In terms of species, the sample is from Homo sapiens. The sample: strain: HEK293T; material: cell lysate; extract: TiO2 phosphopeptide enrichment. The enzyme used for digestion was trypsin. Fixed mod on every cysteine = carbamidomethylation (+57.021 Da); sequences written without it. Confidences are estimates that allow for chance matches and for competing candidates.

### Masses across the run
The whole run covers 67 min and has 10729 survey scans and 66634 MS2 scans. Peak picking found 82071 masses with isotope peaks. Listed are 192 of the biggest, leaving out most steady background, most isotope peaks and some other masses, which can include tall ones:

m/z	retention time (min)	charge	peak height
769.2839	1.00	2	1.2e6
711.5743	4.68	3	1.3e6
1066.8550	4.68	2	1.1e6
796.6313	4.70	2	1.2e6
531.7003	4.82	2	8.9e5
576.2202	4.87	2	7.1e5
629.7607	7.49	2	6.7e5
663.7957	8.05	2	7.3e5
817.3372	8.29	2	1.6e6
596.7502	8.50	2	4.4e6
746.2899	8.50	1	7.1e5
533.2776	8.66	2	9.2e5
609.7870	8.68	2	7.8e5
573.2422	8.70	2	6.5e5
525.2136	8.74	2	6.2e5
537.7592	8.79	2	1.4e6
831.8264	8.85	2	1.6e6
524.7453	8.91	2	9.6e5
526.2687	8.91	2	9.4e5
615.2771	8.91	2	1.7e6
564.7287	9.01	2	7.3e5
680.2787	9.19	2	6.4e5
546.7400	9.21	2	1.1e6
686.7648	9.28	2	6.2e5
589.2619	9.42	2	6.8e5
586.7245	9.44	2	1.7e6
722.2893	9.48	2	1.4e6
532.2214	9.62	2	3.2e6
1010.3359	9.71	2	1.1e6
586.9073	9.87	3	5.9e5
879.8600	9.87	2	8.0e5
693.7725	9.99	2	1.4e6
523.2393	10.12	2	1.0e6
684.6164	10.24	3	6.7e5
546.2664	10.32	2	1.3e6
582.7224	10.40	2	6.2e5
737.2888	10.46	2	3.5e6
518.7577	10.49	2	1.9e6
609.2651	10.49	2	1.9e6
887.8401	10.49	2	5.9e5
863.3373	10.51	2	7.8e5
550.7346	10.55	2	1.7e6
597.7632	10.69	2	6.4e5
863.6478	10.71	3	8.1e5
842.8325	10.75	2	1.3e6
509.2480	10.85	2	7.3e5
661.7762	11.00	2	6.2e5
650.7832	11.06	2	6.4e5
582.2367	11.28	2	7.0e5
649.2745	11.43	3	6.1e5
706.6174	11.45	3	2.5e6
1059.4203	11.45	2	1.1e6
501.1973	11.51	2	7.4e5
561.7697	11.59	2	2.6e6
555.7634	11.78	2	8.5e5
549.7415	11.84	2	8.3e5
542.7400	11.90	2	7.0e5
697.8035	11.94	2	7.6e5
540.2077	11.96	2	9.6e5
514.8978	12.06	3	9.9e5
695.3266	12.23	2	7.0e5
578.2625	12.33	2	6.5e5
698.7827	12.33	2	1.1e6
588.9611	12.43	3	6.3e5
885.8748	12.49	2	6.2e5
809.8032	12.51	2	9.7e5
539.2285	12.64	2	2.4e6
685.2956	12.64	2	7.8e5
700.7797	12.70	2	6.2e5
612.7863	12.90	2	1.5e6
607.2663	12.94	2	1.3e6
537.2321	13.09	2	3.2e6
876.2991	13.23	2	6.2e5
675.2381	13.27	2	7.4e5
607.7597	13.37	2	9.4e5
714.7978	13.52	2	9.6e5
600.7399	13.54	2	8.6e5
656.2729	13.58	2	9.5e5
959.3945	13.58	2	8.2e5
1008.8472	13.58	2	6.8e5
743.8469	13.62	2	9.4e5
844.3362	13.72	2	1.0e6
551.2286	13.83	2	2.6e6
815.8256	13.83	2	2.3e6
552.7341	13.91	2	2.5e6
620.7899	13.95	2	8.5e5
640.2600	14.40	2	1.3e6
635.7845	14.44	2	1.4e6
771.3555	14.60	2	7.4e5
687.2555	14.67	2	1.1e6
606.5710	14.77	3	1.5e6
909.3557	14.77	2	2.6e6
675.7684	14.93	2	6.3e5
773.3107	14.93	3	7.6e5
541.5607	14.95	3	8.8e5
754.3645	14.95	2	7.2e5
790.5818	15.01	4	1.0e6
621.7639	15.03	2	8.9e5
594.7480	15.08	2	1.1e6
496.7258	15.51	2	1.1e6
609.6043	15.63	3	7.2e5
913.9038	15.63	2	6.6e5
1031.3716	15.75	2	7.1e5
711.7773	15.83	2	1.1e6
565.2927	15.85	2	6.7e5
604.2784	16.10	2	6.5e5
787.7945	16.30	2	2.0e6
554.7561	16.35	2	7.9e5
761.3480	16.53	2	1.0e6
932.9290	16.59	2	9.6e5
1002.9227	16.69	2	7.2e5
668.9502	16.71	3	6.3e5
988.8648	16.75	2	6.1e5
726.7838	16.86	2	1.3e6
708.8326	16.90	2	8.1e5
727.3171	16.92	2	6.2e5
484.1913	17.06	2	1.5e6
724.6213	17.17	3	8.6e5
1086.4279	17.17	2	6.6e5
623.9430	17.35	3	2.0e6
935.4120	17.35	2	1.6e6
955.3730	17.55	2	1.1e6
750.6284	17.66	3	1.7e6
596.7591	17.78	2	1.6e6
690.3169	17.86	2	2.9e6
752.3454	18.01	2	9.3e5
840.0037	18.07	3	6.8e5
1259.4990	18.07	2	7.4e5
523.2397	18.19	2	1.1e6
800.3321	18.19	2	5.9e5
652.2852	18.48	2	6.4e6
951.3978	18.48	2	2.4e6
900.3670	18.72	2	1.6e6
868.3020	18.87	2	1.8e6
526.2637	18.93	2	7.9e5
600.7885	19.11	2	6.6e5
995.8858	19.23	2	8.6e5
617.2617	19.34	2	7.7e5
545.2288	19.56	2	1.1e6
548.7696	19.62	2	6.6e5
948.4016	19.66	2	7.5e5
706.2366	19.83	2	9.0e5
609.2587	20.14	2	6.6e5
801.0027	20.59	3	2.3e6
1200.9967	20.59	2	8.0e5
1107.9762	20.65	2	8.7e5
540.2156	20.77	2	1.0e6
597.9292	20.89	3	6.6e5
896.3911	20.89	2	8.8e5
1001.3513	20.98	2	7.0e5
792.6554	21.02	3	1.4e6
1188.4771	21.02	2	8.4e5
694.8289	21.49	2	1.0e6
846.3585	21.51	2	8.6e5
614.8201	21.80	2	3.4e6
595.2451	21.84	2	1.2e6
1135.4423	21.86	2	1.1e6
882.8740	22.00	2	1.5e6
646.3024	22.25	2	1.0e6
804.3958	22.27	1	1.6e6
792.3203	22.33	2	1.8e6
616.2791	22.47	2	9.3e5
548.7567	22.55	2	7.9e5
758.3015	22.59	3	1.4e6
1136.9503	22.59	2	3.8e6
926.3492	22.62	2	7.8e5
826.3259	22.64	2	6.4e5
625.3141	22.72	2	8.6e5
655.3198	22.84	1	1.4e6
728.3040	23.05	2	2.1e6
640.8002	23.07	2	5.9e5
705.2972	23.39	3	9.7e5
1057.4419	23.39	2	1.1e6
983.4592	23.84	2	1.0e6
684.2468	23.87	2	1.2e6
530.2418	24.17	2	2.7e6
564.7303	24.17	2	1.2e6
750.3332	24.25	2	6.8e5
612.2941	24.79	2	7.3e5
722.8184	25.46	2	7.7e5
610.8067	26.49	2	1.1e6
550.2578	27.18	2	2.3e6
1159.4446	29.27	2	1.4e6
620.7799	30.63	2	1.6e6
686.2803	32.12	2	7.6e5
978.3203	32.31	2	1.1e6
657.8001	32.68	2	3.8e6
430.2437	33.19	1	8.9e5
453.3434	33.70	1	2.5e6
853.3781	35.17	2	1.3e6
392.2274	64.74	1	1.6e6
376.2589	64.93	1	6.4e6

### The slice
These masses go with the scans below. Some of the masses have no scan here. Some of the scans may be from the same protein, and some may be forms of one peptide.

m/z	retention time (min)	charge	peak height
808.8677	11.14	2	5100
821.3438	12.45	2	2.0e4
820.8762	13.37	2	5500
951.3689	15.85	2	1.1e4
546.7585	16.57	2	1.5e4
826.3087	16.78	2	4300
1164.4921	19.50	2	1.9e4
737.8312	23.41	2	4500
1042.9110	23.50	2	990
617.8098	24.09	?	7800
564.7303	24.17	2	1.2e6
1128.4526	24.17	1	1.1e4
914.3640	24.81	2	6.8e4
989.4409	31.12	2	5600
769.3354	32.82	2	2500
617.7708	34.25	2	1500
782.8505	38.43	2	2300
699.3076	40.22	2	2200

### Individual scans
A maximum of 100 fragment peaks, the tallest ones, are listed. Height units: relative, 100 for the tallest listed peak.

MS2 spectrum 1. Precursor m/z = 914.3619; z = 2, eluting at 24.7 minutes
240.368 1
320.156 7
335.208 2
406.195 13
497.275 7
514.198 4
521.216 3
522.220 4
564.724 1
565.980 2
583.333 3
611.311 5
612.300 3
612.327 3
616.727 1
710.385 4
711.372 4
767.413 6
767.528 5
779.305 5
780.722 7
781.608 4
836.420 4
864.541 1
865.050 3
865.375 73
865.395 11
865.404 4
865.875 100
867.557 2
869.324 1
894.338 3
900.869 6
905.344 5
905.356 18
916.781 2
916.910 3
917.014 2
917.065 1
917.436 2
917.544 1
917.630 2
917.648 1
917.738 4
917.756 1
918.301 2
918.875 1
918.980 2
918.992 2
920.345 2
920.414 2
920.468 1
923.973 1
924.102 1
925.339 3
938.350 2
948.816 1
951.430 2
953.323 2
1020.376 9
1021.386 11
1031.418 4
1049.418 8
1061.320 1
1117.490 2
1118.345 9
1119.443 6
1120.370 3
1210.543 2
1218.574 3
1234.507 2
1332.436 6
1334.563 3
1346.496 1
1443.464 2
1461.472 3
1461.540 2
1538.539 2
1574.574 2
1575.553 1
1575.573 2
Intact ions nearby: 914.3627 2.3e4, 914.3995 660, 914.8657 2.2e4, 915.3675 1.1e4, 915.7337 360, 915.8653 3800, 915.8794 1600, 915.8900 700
Peptide candidates:
#1 ACVRTECGDCHFCR (confidence 0.60)
Assigned peaks: 779.305 -> y5, 894.338 -> y6, 905.356 -> precursor-H2O^2, 1031.418 -> b9-H2O, 1049.418 -> b9, 1346.496 -> b11

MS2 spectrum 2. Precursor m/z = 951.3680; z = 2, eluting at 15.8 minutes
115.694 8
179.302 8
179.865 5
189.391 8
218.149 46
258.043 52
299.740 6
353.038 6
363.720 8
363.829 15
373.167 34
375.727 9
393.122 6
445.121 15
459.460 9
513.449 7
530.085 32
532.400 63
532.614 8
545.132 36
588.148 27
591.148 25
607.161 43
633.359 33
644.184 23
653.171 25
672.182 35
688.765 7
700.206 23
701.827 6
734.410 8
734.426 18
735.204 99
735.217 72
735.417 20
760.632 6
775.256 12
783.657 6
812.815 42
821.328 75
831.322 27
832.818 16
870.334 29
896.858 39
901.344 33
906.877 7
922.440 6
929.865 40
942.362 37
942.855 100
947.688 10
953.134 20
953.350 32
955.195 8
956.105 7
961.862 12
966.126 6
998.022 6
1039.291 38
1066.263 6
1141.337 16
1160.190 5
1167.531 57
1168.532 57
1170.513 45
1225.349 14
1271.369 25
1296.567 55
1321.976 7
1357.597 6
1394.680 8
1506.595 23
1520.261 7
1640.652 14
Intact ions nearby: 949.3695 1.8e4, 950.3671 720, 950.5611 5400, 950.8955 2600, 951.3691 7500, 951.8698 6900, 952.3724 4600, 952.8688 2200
Peptide candidates:
#1 TCTY(+79.97)EGCSETTSQVAK (confidence 0.90)
Assigned peaks: 218.149 -> y2, 588.148 -> b4-H2O, 633.359 -> y6, 734.410 -> y7, 735.204 -> b5, 942.362 -> precursor-H2O^2, 942.855 -> precursor-NH3^2, 1039.291 -> b8, 1167.531 -> y11, 1168.532 -> y11 M+1, 1296.567 -> y12, 1640.652 -> y14

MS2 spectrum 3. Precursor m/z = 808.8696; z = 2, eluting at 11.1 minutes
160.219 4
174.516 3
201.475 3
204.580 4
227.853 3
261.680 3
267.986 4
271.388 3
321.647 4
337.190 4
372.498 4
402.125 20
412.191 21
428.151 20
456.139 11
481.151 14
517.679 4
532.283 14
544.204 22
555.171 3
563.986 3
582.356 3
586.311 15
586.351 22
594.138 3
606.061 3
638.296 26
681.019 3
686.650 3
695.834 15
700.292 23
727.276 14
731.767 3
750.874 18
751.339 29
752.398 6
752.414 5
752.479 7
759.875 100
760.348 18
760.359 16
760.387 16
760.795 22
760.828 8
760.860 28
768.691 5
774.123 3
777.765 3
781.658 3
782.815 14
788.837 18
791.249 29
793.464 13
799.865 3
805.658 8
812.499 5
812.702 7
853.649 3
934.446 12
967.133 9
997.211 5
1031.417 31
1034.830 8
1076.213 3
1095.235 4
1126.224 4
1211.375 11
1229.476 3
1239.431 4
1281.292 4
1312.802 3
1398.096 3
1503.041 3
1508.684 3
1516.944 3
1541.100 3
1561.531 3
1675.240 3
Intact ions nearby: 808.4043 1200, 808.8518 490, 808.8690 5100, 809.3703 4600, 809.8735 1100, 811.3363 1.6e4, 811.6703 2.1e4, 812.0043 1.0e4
Peptide candidates:
#1 KVQTESSTGS(+79.97)VGSNR (confidence 0.50)
#2 KVQTESST(+79.97)GSVGSNR (confidence 0.15)
#3 KVQTESS(+79.97)TGSVGSNR (confidence 0.10)
#4 KVQTES(+79.97)STGSVGSNR (confidence 0.05)
Assigned peaks (top candidate): 532.283 -> y5, 586.311 -> b5, 695.834 -> y14-H3PO4^2, 759.875 -> precursor-H3PO4^2, 760.387 -> b7, 799.865 -> precursor-H2O^2, 1031.417 -> y10

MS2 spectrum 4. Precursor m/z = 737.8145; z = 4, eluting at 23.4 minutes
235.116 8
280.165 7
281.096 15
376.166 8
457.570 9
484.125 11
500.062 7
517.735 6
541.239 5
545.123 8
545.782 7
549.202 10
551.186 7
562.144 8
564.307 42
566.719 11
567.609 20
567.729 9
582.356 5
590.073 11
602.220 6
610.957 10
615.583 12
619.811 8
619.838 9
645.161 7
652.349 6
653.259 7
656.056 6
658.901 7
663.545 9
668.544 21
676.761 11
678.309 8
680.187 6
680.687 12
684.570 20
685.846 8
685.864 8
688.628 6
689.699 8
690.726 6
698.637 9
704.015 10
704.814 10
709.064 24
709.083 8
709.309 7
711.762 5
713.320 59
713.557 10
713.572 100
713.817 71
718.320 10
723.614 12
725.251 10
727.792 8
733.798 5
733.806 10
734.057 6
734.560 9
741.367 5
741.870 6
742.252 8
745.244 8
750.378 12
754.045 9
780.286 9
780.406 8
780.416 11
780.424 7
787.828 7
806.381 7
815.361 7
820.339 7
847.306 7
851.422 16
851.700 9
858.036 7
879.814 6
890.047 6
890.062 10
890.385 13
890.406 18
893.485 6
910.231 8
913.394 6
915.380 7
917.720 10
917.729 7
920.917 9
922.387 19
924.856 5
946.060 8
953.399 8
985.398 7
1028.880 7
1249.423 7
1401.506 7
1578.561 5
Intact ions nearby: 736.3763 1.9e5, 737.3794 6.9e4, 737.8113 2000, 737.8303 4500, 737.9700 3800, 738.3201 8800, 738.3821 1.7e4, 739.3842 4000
Peptide candidates:
#1 LS(+79.97)PERSSDS(+79.97)ESNENEPHLPHGVSQR (confidence 0.30)
#2 LS(+79.97)PERSS(+79.97)DSESNENEPHLPHGVSQR (confidence 0.25)
#3 LS(+79.97)PERSSDSES(+79.97)NENEPHLPHGVSQR (confidence 0.15)
#4 LS(+79.97)PERS(+79.97)SDSESNENEPHLPHGVSQR (confidence 0.10)
Assigned peaks (top candidate): 280.165 -> b3-H3PO4, 457.570 -> y12^3, 551.186 -> b9-H2O^2, 564.307 -> y10^2, 567.609 -> y15^3, 619.811 -> y11-H2O^2, 652.349 -> b6-H3PO4, 685.846 -> y12^2, 713.320 -> precursor-H3PO4^4, 713.572 -> precursor-H3PO4^4 M+1, 713.817 -> precursor-H3PO4^4 M+2, 723.614 -> b18^3, 725.251 -> b12^2, 741.367 -> y13-H2O^2, 741.870 -> y13-NH3^2, 750.378 -> y13^2, 780.406 -> y7, 820.339 -> b7-NH3, 890.047 -> y23^3, 890.385 -> y23^3 M+1, 893.485 -> y8, 1578.561 -> b13

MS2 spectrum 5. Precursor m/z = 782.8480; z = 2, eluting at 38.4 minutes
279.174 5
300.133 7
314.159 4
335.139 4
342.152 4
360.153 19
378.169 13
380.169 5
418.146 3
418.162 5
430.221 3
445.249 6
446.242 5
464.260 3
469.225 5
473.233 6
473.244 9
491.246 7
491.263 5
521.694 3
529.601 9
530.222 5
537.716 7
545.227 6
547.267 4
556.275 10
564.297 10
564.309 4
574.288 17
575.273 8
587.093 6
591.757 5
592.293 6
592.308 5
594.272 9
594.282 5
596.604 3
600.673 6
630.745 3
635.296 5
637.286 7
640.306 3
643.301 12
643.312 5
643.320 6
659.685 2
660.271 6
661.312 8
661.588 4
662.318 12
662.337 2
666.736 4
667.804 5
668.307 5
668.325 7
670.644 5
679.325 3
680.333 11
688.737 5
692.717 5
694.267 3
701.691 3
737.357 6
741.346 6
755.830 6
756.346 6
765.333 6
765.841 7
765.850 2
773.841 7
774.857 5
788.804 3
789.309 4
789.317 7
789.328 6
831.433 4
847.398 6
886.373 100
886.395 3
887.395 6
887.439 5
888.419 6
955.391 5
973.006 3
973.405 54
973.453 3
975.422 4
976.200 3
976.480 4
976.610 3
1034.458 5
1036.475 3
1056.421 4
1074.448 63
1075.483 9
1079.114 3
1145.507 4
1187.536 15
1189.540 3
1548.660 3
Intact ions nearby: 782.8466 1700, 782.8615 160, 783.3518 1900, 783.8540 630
Peptide candidates:
#1 ETFLTSPEELY(+79.97)R (confidence 0.99)
Assigned peaks: 360.153 -> b3-H2O, 378.169 -> b3, 418.146 -> y2, 469.225 -> int. PEEL, 473.244 -> b4-H2O, 491.246 -> b4, 574.288 -> b5-H2O, 592.293 -> b5, 594.272 -> y9^2, 660.271 -> y4, 661.312 -> b6-H2O, 667.804 -> y10^2, 668.307 -> y10^2 M+1, 679.325 -> b6, 773.841 -> precursor-H2O^2, 789.317 -> y5, 886.373 -> y6, 955.391 -> y7-H2O, 973.405 -> y7, 1034.458 -> b9, 1056.421 -> y8-H2O, 1074.448 -> y8, 1187.536 -> y9

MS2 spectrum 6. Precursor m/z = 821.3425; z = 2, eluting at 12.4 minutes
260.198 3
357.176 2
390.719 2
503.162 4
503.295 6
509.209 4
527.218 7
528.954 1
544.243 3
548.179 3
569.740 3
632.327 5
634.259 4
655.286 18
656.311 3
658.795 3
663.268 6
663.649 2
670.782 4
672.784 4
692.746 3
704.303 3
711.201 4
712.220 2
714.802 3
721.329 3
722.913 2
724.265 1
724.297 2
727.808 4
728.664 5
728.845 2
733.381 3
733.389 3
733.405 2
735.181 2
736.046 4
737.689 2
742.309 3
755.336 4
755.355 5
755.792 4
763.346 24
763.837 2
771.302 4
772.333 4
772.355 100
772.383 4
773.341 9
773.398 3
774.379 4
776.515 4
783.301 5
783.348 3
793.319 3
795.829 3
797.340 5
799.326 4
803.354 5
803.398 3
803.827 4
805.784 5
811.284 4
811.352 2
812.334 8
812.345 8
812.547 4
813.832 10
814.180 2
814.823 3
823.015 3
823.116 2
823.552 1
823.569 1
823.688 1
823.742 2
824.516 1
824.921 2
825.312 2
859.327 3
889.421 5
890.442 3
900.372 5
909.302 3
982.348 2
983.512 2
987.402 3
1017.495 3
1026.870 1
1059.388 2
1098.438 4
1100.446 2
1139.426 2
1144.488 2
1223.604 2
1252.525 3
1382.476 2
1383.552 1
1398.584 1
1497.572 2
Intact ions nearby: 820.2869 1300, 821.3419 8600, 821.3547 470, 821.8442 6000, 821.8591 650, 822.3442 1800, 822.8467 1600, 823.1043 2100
Peptide candidates:
#1 STNSHQSS(+79.97)TENELK (confidence 0.90)
#2 STNSHQSST(+79.97)ENELK (confidence 0.05)
Assigned peaks (top candidate): 260.198 -> y2, 357.176 -> int. NEL, 509.209 -> b5-H2O, 527.218 -> b5, 632.327 -> y5, 655.286 -> b6, 724.297 -> b7-H2O, 728.845 -> y13-H3PO4^2, 733.381 -> y6, 742.309 -> b7, 772.355 -> precursor-H3PO4^2, 812.334 -> precursor-H2O^2, 889.421 -> y8-H3PO4, 900.372 -> y7, 909.302 -> b8, 987.402 -> y8, 1017.495 -> y9-H3PO4, 1098.438 -> y9-NH3, 1252.525 -> y10, 1382.476 -> b12

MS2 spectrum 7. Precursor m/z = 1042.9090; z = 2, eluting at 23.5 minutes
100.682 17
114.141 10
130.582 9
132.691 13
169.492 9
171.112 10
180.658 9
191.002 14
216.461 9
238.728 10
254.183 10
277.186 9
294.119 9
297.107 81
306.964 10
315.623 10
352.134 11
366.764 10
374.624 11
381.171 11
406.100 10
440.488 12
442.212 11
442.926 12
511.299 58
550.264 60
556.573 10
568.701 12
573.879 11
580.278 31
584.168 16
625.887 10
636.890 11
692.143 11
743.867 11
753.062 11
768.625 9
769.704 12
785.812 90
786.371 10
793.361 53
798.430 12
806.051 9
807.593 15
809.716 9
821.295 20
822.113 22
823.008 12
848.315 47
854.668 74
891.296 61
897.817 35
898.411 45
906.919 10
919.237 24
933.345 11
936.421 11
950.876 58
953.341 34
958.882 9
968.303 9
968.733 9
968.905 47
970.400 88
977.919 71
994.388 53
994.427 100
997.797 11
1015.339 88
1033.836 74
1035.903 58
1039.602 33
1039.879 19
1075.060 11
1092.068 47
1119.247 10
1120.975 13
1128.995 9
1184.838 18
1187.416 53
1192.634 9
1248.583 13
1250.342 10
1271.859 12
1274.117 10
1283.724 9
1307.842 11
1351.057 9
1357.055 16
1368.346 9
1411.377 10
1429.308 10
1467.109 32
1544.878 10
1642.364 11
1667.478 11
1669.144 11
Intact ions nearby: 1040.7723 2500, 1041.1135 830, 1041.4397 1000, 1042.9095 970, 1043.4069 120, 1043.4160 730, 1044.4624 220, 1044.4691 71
Peptide candidates:
#1 LATMYSSGSPEGGSDSSES(+79.97)R (confidence 0.20)
#2 LATMYSSGSPEGGSDSS(+79.97)ESR (confidence 0.20)
#3 LATMYSSGSPEGGSDS(+79.97)SESR (confidence 0.15)
#4 LATMYSSGSPEGGS(+79.97)DSSESR (confidence 0.05)
Assigned peaks (top candidate): 580.278 -> b5, 785.812 -> y16-H3PO4^2, 793.361 -> b8-H2O, 898.411 -> b9, 1187.416 -> y11

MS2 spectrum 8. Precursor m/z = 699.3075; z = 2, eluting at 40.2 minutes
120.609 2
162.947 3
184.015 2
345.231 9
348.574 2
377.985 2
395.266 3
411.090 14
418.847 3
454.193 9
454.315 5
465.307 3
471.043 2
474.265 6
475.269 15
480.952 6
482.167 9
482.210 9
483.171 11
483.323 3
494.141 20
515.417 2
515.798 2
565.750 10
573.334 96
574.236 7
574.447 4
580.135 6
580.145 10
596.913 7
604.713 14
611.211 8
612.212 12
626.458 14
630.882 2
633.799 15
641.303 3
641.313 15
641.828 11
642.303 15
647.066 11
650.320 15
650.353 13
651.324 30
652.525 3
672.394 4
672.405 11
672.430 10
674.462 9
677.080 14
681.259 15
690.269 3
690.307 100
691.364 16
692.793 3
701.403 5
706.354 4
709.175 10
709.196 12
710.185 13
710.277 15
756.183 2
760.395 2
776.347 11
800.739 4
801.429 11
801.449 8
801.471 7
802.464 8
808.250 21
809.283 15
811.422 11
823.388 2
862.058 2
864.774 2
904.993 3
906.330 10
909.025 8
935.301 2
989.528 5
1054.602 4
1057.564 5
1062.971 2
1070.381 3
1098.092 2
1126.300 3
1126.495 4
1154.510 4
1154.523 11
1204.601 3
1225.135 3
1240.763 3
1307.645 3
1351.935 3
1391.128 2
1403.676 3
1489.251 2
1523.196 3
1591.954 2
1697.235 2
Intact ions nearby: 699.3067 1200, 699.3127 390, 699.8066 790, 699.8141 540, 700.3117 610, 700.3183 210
Peptide candidates:
#1 QDS(+79.97)WEVVEGLR (confidence 0.99)
Assigned peaks: 345.231 -> y3, 411.090 -> b3, 474.265 -> y4, 573.334 -> y5, 580.145 -> b4-NH3, 650.320 -> precursor-H3PO4^2, 672.405 -> y6, 690.307 -> precursor-H2O^2, 709.196 -> b5-NH3, 801.449 -> y7, 808.250 -> b6-NH3, 906.330 -> b7-H2O, 1154.523 -> y9

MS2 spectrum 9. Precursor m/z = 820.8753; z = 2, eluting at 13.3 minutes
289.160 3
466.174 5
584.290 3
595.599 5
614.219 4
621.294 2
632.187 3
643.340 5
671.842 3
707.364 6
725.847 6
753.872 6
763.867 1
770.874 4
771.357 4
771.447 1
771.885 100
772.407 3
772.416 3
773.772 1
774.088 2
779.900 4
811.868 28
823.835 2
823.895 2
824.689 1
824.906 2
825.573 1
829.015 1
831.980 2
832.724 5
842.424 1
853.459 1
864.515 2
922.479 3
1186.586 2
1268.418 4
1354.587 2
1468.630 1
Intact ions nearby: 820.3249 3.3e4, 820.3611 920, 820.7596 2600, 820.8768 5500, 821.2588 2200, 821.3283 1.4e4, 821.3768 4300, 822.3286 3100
Peptide candidates:
#1 EAASQRPLS(+79.97)SSASNR (confidence 0.75)
#2 EAAS(+79.97)QRPLSSSASNR (confidence 0.05)
Assigned peaks (top candidate): 289.160 -> y2, 584.290 -> b12-H3PO4^2, 621.294 -> y6, 671.842 -> y13-H3PO4^2, 707.364 -> y14-H3PO4^2, 771.885 -> precursor-H3PO4^2, 811.868 -> precursor-H2O^2, 853.459 -> b8, 922.479 -> b9-H3PO4

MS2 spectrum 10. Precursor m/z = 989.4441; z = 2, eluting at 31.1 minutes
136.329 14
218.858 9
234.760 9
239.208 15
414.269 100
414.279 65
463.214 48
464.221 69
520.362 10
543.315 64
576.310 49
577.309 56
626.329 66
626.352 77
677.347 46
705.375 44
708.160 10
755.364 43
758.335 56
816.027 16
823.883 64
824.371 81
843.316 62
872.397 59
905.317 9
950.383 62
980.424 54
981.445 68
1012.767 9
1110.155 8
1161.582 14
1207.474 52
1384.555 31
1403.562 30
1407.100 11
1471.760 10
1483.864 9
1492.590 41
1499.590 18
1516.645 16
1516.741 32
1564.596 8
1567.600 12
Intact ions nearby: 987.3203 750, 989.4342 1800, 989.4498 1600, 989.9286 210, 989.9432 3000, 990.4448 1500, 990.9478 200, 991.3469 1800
Peptide candidates:
#1 AYVEIEYEQET(+79.97)EPVAK (confidence 0.65)
#2 AYVEIEY(+79.97)EQETEPVAK (confidence 0.25)
Assigned peaks (top candidate): 414.269 -> y4, 463.214 -> b4, 543.315 -> y5, 576.310 -> b5, 626.352 -> y6-H3PO4, 758.335 -> y12^2, 872.397 -> y14^2, 980.424 -> precursor-H2O^2, 981.445 -> y8, 1384.555 -> y11-H2O, 1564.596 -> b12

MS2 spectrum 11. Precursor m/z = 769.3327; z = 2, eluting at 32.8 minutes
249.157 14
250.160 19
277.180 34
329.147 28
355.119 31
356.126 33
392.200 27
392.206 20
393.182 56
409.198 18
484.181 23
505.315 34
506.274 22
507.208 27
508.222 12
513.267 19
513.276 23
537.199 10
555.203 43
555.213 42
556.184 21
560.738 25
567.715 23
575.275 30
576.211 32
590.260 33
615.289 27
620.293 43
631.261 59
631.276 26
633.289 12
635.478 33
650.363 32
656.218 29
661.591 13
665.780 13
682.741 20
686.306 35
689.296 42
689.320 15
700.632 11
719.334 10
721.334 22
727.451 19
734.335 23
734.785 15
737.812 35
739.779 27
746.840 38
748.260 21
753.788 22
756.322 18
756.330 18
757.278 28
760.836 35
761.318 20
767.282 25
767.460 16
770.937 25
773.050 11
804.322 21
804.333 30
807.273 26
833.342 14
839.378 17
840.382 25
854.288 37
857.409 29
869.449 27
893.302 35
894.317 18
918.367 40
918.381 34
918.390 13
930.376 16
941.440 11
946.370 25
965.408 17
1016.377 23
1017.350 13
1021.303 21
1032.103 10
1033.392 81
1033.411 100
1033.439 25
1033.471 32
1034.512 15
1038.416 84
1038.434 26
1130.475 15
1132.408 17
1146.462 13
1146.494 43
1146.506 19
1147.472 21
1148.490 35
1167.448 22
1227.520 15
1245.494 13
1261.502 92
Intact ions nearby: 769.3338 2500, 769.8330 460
Peptide candidates:
#1 LYDLDNDGY(+79.97)ITR (confidence 0.99)
Assigned peaks: 249.157 -> a2, 620.293 -> b5, 631.261 -> y10^2, 689.296 -> y5, 734.335 -> b6, 804.333 -> y6, 918.367 -> y7, 1016.377 -> y8-NH3, 1033.392 -> y8, 1132.408 -> b9-NH3, 1146.494 -> y9, 1245.494 -> b10-NH3, 1261.502 -> y10

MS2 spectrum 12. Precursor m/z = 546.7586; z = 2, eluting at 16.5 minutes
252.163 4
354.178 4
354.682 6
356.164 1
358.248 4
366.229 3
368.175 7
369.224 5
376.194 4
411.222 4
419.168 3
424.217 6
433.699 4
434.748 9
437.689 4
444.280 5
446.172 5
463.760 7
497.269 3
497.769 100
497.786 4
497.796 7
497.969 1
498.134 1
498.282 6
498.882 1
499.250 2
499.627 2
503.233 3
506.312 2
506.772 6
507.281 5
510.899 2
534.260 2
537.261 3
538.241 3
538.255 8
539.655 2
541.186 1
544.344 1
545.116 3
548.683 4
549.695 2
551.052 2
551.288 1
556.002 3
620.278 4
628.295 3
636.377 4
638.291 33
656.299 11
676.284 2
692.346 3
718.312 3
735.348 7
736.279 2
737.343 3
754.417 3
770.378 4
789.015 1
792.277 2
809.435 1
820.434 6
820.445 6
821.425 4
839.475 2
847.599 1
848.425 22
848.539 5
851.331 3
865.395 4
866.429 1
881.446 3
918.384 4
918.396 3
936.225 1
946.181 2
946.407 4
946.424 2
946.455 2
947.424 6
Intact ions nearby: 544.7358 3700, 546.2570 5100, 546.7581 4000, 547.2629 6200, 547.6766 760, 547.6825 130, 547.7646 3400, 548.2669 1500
Peptide candidates: no peptide assigned

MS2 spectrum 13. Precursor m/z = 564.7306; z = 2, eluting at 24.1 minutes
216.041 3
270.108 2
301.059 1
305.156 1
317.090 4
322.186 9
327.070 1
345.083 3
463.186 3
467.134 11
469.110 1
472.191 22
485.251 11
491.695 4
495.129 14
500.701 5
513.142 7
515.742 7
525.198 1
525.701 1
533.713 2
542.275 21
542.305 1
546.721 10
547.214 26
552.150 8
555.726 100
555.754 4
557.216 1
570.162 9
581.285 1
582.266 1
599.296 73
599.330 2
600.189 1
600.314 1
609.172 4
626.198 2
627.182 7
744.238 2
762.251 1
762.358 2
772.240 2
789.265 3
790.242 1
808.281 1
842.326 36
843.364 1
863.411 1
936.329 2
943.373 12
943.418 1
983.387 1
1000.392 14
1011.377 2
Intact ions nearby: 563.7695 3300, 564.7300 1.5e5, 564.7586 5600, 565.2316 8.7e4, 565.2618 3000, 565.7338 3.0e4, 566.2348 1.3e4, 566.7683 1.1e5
Peptide candidates:
#1 QGTY(+79.97)GGYFR (confidence 0.99)
Assigned peaks: 216.041 -> immonium Y(ph), 270.108 -> b3-NH3, 301.059 -> int. Y(+79.97)G, 317.090 -> int. TY(+79.97)-CO, 322.186 -> y2, 345.083 -> int. TY(+79.97), 463.186 -> y7-H2O^2, 472.191 -> y7^2, 485.251 -> y3, 491.695 -> y8-H2O^2, 500.701 -> y8^2, 513.142 -> b4-NH3, 515.742 -> precursor-H3PO4^2, 542.275 -> y4, 555.726 -> precursor-H2O^2, 570.162 -> b5-NH3, 582.266 -> y5-NH3, 599.296 -> y5, 626.198 -> b6-H2O, 627.182 -> b6-NH3, 789.265 -> b7-H2O, 790.242 -> b7-NH3, 842.326 -> y6, 936.329 -> b8-H2O, 943.373 -> y7, 1000.392 -> y8

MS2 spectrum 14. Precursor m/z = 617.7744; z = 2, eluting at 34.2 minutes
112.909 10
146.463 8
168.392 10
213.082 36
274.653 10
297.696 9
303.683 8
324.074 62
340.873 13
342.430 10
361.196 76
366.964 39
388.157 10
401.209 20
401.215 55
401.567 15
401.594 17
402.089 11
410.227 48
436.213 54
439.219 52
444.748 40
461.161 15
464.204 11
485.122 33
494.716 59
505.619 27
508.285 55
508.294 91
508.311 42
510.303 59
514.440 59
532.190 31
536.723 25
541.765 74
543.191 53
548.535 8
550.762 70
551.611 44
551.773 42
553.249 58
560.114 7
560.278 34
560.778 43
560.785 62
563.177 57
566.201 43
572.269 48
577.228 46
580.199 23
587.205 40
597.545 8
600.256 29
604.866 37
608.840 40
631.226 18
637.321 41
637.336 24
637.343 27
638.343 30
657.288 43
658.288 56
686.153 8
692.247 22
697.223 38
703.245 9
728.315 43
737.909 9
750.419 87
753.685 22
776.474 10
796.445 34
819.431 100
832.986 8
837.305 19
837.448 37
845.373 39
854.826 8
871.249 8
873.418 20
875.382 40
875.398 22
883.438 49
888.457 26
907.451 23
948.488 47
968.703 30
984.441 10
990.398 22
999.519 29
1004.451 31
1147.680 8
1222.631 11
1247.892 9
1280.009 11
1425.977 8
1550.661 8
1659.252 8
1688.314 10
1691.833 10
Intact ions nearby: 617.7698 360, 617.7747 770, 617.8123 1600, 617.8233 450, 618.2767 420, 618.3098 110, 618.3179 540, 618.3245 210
Peptide candidates:
#1 ETS(+79.97)SLESFVR (confidence 0.70)
#2 ETSS(+79.97)LESFVR (confidence 0.15)
#3 ET(+79.97)SSLESFVR (confidence 0.10)
Assigned peaks (top candidate): 410.227 -> y7-H2O^2, 485.122 -> b4, 508.285 -> y4, 553.249 -> y9^2, 580.199 -> b5-H2O, 637.336 -> y5, 750.419 -> y6, 819.431 -> y7-H2O, 837.448 -> y7, 1004.451 -> y8

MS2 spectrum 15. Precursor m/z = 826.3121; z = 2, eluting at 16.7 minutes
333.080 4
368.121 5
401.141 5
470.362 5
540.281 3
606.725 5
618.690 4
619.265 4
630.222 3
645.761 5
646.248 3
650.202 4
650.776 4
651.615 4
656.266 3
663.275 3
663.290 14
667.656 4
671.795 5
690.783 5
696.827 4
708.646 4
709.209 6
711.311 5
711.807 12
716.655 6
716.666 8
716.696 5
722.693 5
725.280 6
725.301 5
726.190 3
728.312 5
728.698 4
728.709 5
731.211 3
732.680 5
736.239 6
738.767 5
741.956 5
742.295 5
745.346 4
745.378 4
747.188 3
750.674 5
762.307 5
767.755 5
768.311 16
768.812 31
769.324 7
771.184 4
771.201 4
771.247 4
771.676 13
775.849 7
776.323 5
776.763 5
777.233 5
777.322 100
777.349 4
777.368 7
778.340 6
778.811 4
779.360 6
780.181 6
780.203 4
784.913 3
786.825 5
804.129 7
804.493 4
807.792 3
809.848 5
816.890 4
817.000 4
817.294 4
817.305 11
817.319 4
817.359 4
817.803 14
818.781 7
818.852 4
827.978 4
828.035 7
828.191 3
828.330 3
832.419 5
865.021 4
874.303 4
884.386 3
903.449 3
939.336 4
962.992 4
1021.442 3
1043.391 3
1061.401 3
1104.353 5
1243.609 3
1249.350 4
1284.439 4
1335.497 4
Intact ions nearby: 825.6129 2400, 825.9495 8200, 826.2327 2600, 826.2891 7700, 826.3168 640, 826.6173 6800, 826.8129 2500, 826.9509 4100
Peptide candidates:
#1 DNSS(+79.97)FDKDDNQMR (confidence 0.75)
#2 DNS(+79.97)SFDKDDNQMR (confidence 0.10)
Assigned peaks (top candidate): 619.265 -> y10-H3PO4^2, 663.290 -> y5, 776.323 -> b7-H3PO4, 777.322 -> precursor-H3PO4^2, 817.305 -> precursor-H2O^2, 817.803 -> precursor-NH3^2, 874.303 -> b7, 1021.442 -> y8, 1104.353 -> b9, 1335.497 -> y10

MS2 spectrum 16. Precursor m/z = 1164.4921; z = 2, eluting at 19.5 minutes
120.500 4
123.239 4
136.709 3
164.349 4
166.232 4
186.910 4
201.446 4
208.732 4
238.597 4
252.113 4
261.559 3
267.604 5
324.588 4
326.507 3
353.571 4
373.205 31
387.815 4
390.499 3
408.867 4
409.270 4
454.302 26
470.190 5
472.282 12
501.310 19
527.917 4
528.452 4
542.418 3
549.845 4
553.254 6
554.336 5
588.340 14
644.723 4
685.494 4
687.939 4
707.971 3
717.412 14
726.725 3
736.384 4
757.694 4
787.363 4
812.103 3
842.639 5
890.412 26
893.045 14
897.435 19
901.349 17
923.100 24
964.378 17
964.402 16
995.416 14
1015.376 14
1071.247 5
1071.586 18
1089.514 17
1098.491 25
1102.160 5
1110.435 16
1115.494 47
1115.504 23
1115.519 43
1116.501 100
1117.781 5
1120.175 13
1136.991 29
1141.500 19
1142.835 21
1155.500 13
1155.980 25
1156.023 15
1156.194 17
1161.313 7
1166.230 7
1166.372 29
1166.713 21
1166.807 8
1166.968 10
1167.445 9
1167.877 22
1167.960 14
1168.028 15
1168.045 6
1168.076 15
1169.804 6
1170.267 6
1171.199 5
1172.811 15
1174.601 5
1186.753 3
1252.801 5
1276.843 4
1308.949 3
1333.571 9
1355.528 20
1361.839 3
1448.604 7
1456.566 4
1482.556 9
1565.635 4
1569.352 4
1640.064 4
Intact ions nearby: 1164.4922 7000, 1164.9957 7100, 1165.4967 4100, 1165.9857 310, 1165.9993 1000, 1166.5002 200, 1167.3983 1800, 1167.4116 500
Peptide candidates:
#1 VSTLAGPSS(+79.97)DDENEEESKPEK (confidence 0.55)
#2 VSTLAGPS(+79.97)SDDENEEESKPEK (confidence 0.45)
Assigned peaks (top candidate): 373.205 -> y3, 472.282 -> b5, 501.310 -> y4, 588.340 -> y5, 897.435 -> b10-H3PO4, 964.378 -> y17^2, 995.416 -> b10, 1089.514 -> y9, 1110.435 -> b11, 1115.504 -> precursor-H3PO4^2, 1141.500 -> b12-H3PO4, 1155.500 -> precursor-H2O^2, 1155.980 -> precursor-NH3^2, 1333.571 -> y11, 1448.604 -> y12, 1482.556 -> b14

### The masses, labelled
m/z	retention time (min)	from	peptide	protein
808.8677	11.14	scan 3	KVQTESSTGS(+79.97)VGSNR (site uncertain)	PELO
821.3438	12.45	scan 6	STNSHQSS(+79.97)TENELK (site uncertain)	R3HDM1
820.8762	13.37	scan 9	EAASQRPLS(+79.97)SSASNR (uncertain)	HECTD1, if the peptide is right
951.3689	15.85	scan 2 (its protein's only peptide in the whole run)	TCTY(+79.97)EGCSETTSQVAK	RFXAP (rests on one peptide)
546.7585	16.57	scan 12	unknown	-
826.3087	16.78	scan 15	DNSS(+79.97)FDKDDNQMR (site uncertain)	R3HDM1
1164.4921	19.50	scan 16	VSTLAGPSS(+79.97)DDENEEESKPEK (site uncertain)	HECTD1
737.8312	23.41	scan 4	LS(+79.97)PERSSDS(+79.97)ESNENEPHLPHGVSQR (only a guess)	ELAC2, if the peptide is right
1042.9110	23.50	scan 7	LATMYSSGSPEGGSDSSES(+79.97)R (only a guess)	HECTD1, if the peptide is right
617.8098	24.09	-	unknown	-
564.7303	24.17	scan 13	QGTY(+79.97)GGYFR	EIF3CL (or a close relative)
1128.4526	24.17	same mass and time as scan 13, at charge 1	QGTY(+79.97)GGYFR	EIF3CL (or a close relative)
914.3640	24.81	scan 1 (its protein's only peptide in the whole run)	ACVRTECGDCHFCR (uncertain)	FBXL19, if the peptide is right (rests on one peptide)
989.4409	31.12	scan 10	AYVEIEYEQET(+79.97)EPVAK (site uncertain)	MAK16
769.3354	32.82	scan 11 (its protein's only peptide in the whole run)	LYDLDNDGY(+79.97)ITR	NCS1 (rests on one peptide)
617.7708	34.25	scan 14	ETS(+79.97)SLESFVR (site uncertain)	HECTD1
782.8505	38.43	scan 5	ETFLTSPEELY(+79.97)R	AHSA1
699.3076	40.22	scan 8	QDS(+79.97)WEVVEGLR	OSBPL3

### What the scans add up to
- Scans 6 and 15: 2 peptides of R3H domain-containing protein 1 (R3HDM1, Q15032). These scans cover residues 259-271 and 340-353 of its 1099 residues.
- Scans 14 and 16: 2 peptides of E3 ubiquitin-protein ligase HECTD1 (HECTD1, Q9ULT8). These scans cover residues 624-644 and 1541-1550 of its 2610 residues. Scans 7 and 9 may belong here too.